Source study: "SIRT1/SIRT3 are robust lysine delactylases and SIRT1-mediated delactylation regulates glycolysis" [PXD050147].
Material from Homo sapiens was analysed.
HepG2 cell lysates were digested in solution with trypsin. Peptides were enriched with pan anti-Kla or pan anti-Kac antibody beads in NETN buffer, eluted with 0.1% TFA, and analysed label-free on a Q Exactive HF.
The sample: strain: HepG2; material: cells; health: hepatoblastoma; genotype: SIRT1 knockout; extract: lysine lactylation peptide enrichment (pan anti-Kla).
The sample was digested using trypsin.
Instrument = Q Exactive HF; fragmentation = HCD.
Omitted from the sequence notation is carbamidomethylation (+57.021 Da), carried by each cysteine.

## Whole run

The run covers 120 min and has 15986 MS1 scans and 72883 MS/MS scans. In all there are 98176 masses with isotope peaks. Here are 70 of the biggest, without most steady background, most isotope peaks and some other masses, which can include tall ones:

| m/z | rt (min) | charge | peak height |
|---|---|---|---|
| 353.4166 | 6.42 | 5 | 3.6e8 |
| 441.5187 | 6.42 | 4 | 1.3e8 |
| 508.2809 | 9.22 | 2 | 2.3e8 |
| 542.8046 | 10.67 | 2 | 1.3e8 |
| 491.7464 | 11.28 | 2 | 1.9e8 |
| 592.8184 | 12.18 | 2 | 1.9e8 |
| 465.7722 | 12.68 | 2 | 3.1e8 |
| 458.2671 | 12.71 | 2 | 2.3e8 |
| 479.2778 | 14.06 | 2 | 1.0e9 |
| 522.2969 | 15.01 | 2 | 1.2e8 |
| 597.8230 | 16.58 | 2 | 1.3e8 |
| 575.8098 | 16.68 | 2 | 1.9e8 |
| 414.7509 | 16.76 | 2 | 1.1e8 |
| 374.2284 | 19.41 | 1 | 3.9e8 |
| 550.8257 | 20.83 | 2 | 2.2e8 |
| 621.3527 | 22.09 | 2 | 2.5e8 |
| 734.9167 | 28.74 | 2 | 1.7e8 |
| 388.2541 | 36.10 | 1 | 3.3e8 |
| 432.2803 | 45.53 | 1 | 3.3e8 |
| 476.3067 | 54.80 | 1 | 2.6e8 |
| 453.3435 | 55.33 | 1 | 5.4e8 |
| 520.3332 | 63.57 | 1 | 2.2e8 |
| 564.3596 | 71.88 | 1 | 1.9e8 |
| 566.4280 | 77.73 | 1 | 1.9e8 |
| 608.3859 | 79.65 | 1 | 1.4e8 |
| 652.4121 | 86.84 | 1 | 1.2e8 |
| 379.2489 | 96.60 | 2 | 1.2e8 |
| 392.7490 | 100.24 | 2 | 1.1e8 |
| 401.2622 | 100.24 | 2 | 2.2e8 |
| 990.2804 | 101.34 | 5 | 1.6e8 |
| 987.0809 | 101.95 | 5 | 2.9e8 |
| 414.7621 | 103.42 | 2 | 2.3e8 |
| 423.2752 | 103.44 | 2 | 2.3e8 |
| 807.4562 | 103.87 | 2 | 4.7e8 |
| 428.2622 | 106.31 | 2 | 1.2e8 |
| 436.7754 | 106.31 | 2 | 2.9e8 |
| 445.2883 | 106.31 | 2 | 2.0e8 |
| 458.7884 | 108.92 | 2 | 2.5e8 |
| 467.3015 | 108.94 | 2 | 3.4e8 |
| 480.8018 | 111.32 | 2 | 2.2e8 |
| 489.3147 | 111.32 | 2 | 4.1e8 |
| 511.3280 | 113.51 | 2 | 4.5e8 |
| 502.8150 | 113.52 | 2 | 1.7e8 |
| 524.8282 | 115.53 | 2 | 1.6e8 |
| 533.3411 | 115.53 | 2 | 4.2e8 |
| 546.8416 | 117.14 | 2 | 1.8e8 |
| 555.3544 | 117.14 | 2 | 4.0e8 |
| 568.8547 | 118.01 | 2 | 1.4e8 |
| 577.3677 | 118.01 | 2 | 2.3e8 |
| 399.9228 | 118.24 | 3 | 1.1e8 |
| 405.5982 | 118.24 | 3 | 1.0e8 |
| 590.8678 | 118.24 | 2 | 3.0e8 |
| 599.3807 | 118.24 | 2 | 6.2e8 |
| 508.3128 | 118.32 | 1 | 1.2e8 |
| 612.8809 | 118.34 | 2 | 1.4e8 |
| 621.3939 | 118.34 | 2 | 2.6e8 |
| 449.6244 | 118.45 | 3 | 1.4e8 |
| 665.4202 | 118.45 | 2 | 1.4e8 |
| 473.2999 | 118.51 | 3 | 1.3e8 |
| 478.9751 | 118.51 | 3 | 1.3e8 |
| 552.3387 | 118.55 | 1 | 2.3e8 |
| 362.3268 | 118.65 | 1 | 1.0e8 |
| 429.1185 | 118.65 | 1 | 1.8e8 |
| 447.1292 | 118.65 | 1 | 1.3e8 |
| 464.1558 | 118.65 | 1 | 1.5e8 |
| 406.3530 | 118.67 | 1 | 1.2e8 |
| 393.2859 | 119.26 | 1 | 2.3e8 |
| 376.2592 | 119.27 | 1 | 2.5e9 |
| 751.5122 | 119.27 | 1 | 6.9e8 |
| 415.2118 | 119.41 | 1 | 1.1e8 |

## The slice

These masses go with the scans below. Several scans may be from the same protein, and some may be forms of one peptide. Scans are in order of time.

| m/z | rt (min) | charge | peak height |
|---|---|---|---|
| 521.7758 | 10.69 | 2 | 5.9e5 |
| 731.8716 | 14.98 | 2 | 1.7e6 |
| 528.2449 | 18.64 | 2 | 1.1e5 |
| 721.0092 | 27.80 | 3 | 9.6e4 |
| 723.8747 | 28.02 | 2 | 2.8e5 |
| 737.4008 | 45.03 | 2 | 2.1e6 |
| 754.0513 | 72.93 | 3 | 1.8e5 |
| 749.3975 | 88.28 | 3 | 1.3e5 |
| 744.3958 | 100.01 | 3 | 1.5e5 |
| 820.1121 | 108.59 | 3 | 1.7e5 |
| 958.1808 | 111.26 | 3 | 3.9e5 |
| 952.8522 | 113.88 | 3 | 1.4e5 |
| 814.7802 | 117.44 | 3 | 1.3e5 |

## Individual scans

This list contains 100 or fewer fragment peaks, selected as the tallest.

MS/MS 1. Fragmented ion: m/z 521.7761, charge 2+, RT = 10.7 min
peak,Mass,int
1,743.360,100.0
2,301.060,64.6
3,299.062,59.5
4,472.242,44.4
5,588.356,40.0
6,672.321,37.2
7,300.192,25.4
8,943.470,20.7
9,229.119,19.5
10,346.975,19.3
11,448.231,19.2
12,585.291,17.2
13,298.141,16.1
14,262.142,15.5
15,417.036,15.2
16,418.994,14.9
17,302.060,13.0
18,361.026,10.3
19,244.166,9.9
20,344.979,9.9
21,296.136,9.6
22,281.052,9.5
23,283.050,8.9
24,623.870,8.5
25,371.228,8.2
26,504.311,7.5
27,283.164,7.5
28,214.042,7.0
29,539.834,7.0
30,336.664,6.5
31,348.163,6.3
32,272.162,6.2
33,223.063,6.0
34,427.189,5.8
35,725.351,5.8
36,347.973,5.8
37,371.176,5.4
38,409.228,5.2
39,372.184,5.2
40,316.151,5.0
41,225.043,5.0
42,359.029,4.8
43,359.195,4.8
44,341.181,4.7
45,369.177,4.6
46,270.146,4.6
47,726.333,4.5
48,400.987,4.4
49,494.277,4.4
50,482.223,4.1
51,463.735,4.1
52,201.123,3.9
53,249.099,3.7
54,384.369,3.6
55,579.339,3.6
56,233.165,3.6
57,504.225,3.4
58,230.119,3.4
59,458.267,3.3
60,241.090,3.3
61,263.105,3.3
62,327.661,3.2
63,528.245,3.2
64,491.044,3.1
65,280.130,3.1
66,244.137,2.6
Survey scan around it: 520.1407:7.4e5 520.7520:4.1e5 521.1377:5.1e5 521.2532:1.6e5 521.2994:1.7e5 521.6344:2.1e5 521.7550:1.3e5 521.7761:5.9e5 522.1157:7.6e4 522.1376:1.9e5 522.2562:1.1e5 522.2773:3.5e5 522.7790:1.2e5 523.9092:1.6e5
Proposed peptide: VK[+72.0211]ASHWSR
Estimated confidence: 0.90
Labelled peaks: 283.164 b2-17; 296.136 int. ASH; 300.192 b2; 327.661 y5-18(2+); 336.664 y5(2+); 341.181 int. K[+72.0211]AS-18; 359.195 int. K[+72.0211]AS; 371.228 b3; 372.184 y6(2+); 448.231 y3; 472.242 y7(2+); 585.291 y4; 672.321 y5; 725.351 y6-18; 726.333 y6-17; 743.360 y6; 943.470 y7

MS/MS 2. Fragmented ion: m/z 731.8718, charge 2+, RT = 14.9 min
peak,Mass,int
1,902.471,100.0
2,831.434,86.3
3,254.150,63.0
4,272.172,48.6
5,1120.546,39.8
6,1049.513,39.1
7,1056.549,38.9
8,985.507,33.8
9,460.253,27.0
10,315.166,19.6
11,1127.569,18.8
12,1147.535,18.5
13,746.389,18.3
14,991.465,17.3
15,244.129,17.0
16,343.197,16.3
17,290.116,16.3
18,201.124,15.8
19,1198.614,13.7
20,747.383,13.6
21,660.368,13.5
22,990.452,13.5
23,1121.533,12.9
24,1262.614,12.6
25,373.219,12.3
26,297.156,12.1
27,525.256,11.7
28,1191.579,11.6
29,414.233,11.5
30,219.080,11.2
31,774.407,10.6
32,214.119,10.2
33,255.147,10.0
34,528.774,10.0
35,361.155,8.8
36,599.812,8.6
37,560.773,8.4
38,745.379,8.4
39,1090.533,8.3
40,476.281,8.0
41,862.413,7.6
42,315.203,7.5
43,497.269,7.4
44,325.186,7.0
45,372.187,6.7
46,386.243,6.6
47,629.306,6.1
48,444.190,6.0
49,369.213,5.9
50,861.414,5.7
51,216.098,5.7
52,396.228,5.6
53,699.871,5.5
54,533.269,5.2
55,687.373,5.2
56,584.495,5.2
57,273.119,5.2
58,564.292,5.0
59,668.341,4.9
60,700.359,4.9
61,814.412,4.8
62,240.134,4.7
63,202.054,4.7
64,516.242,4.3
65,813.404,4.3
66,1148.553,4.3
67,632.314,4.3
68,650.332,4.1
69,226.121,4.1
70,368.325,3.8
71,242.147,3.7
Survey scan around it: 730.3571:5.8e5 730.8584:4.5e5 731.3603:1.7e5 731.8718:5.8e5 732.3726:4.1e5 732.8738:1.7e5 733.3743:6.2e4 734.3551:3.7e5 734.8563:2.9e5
Proposed peptide: VTAAAM[+15.9949]AGNK[+72.0211]STPR
Estimated confidence: 0.75
Other contenders: another sequence or form 0.25
Labelled peaks: 201.124 b2; 214.119 int. AAA; 219.080 int. AM[+15.9949]; 226.121 int. TAA-18; 244.129 int. TAA; 254.150 b3-18; 255.147 y2-17; 272.172 y2; 290.116 int. AAM[+15.9949]; 315.166 int. NK[+72.0211]; 315.203 a4; 325.186 b4-18; 343.197 b4; 361.155 int. AAAM[+15.9949]; 372.187 int. GNK[+72.0211]; 373.219 y3; 386.243 a5; 396.228 b5-18; 414.233 b5; 460.253 y4; 497.269 b6-64; 516.242 y9-18(2+); 525.256 y9(2+); 528.774 y10-64(2+); 560.773 y10(2+); 632.314 b7; 660.368 y5; 699.871 parent-64(2+); 774.407 y6; 814.412 y7-17; 831.434 y7; 902.471 y8; 985.507 y9-64; 1049.513 y9; 1056.549 y10-64; 1090.533 b11; 1120.546 y10; 1127.569 b12-64; 1191.579 b12; 1198.614 y12-64; 1262.614 y12

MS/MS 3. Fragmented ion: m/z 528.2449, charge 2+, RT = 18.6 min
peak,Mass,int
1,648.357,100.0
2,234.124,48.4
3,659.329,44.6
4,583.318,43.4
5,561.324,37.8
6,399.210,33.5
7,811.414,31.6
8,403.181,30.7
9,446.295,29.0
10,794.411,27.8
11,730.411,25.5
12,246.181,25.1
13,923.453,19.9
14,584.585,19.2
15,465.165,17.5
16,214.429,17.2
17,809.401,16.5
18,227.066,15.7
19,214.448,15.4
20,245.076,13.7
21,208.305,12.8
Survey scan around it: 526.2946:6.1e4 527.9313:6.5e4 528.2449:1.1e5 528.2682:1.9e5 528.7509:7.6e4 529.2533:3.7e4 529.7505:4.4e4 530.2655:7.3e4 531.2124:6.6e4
Proposed peptide: EDYSDK[+72.0211]VK
Estimated confidence: 0.90
Labelled peaks: 227.066 b2-18; 245.076 b2; 246.181 y2; 403.181 int. SDK[+72.0211]; 446.295 y3; 561.324 y4; 648.357 y5; 811.414 y6

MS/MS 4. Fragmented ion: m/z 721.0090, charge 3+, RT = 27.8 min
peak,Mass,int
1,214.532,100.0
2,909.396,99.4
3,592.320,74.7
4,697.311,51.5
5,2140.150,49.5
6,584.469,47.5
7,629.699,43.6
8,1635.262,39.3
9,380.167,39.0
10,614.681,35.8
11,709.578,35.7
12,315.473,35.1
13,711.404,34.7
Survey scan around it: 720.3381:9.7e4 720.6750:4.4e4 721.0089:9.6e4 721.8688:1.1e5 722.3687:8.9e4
Proposed peptide: NQHLVSQQK[+72.0211]DPDTEEYR with an M+2 precursor
Estimated confidence: 0.40
Other contenders: another sequence or form 0.60
Labelled peaks: 380.167 b3; 592.320 b5; 697.311 y5; 909.396 y7

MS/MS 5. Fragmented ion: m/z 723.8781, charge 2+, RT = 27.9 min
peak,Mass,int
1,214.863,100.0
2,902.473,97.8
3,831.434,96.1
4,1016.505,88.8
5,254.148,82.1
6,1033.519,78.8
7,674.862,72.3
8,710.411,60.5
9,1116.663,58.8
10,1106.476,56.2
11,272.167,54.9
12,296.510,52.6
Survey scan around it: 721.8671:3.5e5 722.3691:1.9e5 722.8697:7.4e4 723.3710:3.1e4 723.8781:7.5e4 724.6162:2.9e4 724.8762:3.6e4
Proposed peptide: VTAAAMAGNK[+72.0211]STPR
Estimated confidence: 0.35
Other contenders: another sequence or form 0.65
Labelled peaks: 254.148 b3-18; 272.167 y2; 831.434 y7; 902.473 y8; 1033.519 y9

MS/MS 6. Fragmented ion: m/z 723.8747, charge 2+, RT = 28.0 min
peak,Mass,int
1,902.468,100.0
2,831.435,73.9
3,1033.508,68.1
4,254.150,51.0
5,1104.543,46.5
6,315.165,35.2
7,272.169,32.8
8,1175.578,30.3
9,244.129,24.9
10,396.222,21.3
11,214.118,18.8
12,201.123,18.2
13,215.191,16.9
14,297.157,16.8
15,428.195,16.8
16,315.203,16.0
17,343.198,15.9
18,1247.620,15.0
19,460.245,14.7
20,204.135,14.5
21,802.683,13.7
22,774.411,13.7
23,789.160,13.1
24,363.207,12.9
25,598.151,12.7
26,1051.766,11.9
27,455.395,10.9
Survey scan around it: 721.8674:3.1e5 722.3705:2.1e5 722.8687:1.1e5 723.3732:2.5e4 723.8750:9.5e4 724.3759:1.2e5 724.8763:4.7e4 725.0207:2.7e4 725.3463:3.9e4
Proposed peptide: VTAAAMAGNK[+72.0211]STPR
Estimated confidence: 0.75
Other contenders: another sequence or form 0.25
Labelled peaks: 201.123 b2; 214.118 int. AAA; 244.129 int. TAA; 254.150 b3-18; 272.169 y2; 315.165 int. NK[+72.0211]; 315.203 a4; 343.198 b4; 396.222 b5-18; 460.245 y4; 774.411 y6; 831.435 y7; 902.468 y8; 1033.508 y9; 1104.543 y10; 1175.578 b12

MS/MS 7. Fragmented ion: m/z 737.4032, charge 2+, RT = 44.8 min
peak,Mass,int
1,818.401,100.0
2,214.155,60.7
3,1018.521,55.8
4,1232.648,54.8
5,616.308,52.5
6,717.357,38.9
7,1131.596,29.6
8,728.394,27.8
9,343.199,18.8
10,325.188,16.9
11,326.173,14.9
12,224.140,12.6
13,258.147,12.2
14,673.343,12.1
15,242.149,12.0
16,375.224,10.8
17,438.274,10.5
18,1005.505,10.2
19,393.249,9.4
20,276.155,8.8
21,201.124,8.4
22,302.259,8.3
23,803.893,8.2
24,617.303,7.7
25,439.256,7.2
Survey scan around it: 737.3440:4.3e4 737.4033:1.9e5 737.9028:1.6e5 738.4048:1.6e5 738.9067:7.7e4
Proposed peptide: QITLK[+72.0211]TTPASGER
Estimated confidence: 0.75
Other contenders: another sequence or form 0.25
Labelled peaks: 214.155 a2; 224.140 b2-18; 242.149 b2; 325.188 b3-18; 326.173 b3-17; 343.199 b3; 438.274 b4-18; 439.256 b4-17; 616.308 y6; 717.357 y7; 728.394 parent-18(2+); 818.401 y8; 1018.521 y9; 1131.596 y10; 1232.648 y11

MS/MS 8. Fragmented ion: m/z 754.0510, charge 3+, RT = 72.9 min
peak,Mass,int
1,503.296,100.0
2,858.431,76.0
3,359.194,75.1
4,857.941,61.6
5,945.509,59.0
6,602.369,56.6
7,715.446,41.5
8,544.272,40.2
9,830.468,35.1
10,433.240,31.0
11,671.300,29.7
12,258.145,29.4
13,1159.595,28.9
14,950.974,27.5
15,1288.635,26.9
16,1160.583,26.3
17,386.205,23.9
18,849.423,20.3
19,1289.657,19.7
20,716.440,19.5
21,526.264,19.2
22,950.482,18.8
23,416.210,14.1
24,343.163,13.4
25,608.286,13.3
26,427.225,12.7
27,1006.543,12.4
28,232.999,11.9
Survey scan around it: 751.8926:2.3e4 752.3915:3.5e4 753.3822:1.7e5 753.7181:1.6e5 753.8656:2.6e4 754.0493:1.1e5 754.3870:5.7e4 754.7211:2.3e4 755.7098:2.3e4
Proposed peptide: TGK[+72.0211]GQPSNKEDVDDLVSQLR with an M+2 precursor
Estimated confidence: 0.90
Labelled peaks: 258.145 int. GK[+72.0211]; 359.194 b3; 386.205 int. K[+72.0211]GQ; 416.210 b4; 503.296 y4; 526.264 b5-18; 544.272 b5; 602.369 y5; 671.300 int. PSNKED; 715.446 y6; 830.468 y7; 849.423 y15-17(2+); 857.941 y15(2+); 945.509 y8; 950.482 y17(2+); 1159.595 y10; 1288.635 y11

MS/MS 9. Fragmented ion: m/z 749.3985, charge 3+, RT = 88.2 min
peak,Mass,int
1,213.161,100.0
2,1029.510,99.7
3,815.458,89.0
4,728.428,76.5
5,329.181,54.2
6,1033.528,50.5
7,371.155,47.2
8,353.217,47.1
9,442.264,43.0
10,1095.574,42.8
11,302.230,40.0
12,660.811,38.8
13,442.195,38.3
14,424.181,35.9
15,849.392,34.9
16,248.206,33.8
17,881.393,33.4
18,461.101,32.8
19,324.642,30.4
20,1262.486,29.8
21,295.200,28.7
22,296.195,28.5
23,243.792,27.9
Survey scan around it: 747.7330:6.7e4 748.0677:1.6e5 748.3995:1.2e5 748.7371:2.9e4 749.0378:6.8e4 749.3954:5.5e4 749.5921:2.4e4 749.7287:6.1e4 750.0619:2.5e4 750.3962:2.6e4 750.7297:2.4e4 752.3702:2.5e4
Proposed peptide: K[+72.0211]GAILSEEELAAM[+15.9949]SPTAAAVAK
Estimated confidence: 0.40
Other contenders: another sequence or form 0.60
Labelled peaks: 329.181 b3; 442.264 b4; 728.428 y8; 815.458 y9; 1029.510 b9; 1033.528 y11

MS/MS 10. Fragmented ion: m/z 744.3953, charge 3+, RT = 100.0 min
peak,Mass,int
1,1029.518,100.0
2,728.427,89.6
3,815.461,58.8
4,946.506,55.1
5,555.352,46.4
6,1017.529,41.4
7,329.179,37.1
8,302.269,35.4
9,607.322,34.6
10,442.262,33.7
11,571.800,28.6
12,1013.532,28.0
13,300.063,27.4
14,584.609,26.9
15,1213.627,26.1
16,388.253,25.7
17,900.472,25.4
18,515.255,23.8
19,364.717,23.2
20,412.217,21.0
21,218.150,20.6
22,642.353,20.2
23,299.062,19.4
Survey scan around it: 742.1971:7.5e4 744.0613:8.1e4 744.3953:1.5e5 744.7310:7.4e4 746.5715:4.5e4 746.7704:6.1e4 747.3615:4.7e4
Proposed peptide: K[+72.0211]GAILSEEELAAMSPTAAAVAK with an M+1 precursor
Estimated confidence: 0.90
Labelled peaks: 218.150 y2; 329.179 b3; 364.717 y8(2+); 388.253 y4; 412.217 int. PTAAA; 442.262 b4; 515.255 b9(2+); 555.352 b5; 571.800 b10(2+); 607.322 b11(2+); 728.427 y8; 815.461 y9; 900.472 b8; 946.506 y10; 1017.529 y11; 1029.518 b9; 1213.627 b11

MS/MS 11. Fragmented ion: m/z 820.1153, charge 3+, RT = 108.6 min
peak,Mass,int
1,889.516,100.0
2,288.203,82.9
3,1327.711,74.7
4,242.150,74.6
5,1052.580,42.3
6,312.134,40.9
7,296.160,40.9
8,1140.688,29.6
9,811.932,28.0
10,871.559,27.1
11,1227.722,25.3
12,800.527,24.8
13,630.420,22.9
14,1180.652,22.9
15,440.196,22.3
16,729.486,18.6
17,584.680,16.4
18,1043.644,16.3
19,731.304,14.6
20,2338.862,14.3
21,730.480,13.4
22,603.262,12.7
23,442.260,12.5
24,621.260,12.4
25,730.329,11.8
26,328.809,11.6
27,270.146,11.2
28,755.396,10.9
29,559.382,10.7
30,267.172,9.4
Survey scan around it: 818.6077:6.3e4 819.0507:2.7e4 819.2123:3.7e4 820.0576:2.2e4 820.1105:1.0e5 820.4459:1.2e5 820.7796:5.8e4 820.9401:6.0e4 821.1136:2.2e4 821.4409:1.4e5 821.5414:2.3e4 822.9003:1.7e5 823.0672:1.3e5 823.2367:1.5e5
Proposed peptide: GAILSEEELAAM[+15.9949]SPTAAAVAK[+72.0211]IVK
Estimated confidence: 0.40
Other contenders: another sequence or form 0.60
Labelled peaks: 242.150 b3; 270.146 int. PTA; 442.260 b5; 559.382 y4; 630.420 y5; 729.486 y6; 800.527 y7; 871.559 y8; 1043.644 y10; 1140.688 y11; 1227.722 y12

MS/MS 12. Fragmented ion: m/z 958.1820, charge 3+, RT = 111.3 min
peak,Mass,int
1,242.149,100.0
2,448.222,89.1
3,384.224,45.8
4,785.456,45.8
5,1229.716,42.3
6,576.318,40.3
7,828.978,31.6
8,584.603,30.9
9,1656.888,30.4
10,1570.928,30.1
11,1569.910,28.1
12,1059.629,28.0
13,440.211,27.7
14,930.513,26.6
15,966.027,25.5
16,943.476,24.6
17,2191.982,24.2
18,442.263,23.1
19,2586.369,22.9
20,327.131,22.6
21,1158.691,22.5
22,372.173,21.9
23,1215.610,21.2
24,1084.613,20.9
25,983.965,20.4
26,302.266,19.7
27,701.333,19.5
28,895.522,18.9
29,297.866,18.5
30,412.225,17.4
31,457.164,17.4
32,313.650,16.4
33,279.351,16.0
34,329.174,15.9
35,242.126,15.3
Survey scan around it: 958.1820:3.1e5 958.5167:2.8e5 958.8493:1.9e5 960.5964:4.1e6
Proposed peptide: GAILSEEELAAMSPTAAAVAK[+72.0211]IVKPGM[+15.9949]K with an M+1 precursor
Estimated confidence: 0.40
Other contenders: another sequence or form 0.60
Labelled peaks: 242.149 b3; 384.224 y4-64; 442.263 b5; 448.222 y4; 576.318 y5; 785.456 y15(2+); 828.978 y16(2+); 1059.629 y9; 1158.691 y10; 1215.610 b12; 1229.716 y11; 1569.910 y15

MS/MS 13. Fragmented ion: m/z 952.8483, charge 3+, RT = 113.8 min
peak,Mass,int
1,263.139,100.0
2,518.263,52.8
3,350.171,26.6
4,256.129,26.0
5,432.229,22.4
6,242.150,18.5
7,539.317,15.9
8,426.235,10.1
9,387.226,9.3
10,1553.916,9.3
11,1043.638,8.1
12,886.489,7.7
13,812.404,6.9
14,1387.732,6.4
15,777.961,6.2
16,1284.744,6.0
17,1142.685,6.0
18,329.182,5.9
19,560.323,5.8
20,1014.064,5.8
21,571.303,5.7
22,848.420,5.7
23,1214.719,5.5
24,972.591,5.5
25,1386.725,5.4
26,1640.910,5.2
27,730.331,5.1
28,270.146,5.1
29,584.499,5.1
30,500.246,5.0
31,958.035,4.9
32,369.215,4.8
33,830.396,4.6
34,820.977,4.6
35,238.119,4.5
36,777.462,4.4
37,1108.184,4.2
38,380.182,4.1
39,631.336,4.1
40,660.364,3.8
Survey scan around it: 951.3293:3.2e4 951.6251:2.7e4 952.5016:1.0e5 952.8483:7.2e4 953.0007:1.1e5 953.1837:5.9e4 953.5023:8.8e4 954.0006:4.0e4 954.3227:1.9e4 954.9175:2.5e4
Proposed peptide: GAILSEEELAAMSPTAAAVAK[+72.0211]IVKPGMK with an M+1 precursor
Estimated confidence: 0.40
Other contenders: another sequence or form 0.60
Labelled peaks: 242.150 b3; 270.146 int. PTA; 432.229 y4; 560.323 y5; 571.303 b6; 777.462 y15(2+); 777.961 y15(2+) 13C; 820.977 y16(2+); 886.489 y17(2+); 972.591 y8; 1014.064 y20(2+); 1043.638 y9; 1142.685 y10; 1553.916 y15; 1640.910 y16

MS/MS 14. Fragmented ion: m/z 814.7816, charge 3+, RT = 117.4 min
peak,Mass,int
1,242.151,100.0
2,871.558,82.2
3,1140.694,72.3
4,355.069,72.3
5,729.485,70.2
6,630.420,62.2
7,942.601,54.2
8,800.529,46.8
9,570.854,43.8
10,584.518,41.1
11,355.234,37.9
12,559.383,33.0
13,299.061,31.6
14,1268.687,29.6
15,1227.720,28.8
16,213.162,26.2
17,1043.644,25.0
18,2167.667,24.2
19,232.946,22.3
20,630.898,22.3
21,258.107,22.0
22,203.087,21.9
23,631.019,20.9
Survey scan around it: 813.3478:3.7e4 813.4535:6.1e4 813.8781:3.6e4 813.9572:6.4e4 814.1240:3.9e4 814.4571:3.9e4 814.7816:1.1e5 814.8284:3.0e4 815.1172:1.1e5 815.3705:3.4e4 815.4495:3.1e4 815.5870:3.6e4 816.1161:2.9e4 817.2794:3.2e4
Proposed peptide: GAILSEEELAAMSPTAAAVAK[+72.0211]IVK
Estimated confidence: 0.40
Other contenders: another sequence or form 0.60
Labelled peaks: 242.151 b3; 355.234 b4; 559.383 y4; 570.854 y11(2+); 630.420 y5; 729.485 y6; 800.529 y7; 871.558 y8; 942.601 y9; 1043.644 y10; 1140.694 y11; 1227.720 y12

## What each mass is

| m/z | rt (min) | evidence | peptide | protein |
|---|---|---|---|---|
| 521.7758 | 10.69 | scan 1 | VK[+72.0211]ASHWSR | CDK11A (or a close relative) |
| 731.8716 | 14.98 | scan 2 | VTAAAM[+15.9949]AGNK[+72.0211]STPR (uncertain) | TPR, if the peptide is right |
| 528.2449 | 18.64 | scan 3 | EDYSDK[+72.0211]VK | CDK11A (or a close relative) |
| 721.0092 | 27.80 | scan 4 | NQHLVSQQK[+72.0211]DPDTEEYR with an M+2 precursor (only a guess) | TPR, if the peptide is right |
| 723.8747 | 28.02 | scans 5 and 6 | VTAAAMAGNK[+72.0211]STPR (uncertain) | TPR, if the peptide is right |
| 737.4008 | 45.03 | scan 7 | QITLK[+72.0211]TTPASGER (uncertain) | TPR, if the peptide is right |
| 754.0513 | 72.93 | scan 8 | TGK[+72.0211]GQPSNKEDVDDLVSQLR with an M+2 precursor | TPR |
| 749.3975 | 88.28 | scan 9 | K[+72.0211]GAILSEEELAAM[+15.9949]SPTAAAVAK (only a guess) | TPR, if the peptide is right |
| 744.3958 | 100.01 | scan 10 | K[+72.0211]GAILSEEELAAMSPTAAAVAK with an M+1 precursor | TPR |
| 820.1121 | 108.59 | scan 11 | GAILSEEELAAM[+15.9949]SPTAAAVAK[+72.0211]IVK (only a guess) | TPR, if the peptide is right |
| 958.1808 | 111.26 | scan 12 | GAILSEEELAAMSPTAAAVAK[+72.0211]IVKPGM[+15.9949]K with an M+1 precursor (only a guess) | TPR, if the peptide is right |
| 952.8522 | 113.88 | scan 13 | GAILSEEELAAMSPTAAAVAK[+72.0211]IVKPGMK with an M+1 precursor (only a guess) | TPR, if the peptide is right |
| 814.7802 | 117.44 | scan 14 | GAILSEEELAAMSPTAAAVAK[+72.0211]IVK (only a guess) | TPR, if the peptide is right |

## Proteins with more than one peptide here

- Scans 1 and 3: 2 peptides of Cyclin-dependent kinase 11A (CDK11A, Q9UQ88). These scans cover residues 208-221 of its 783 residues. Each could also come from a close relative.
- Scans 8 and 10: 2 peptides of Nucleoprotein TPR (TPR, P12270). These scans cover residues 366-387 and 923-942 of its 2363 residues. Scans 2, 4, 5, 6, 7, 9, 11, 12, 13 and 14 may belong here too.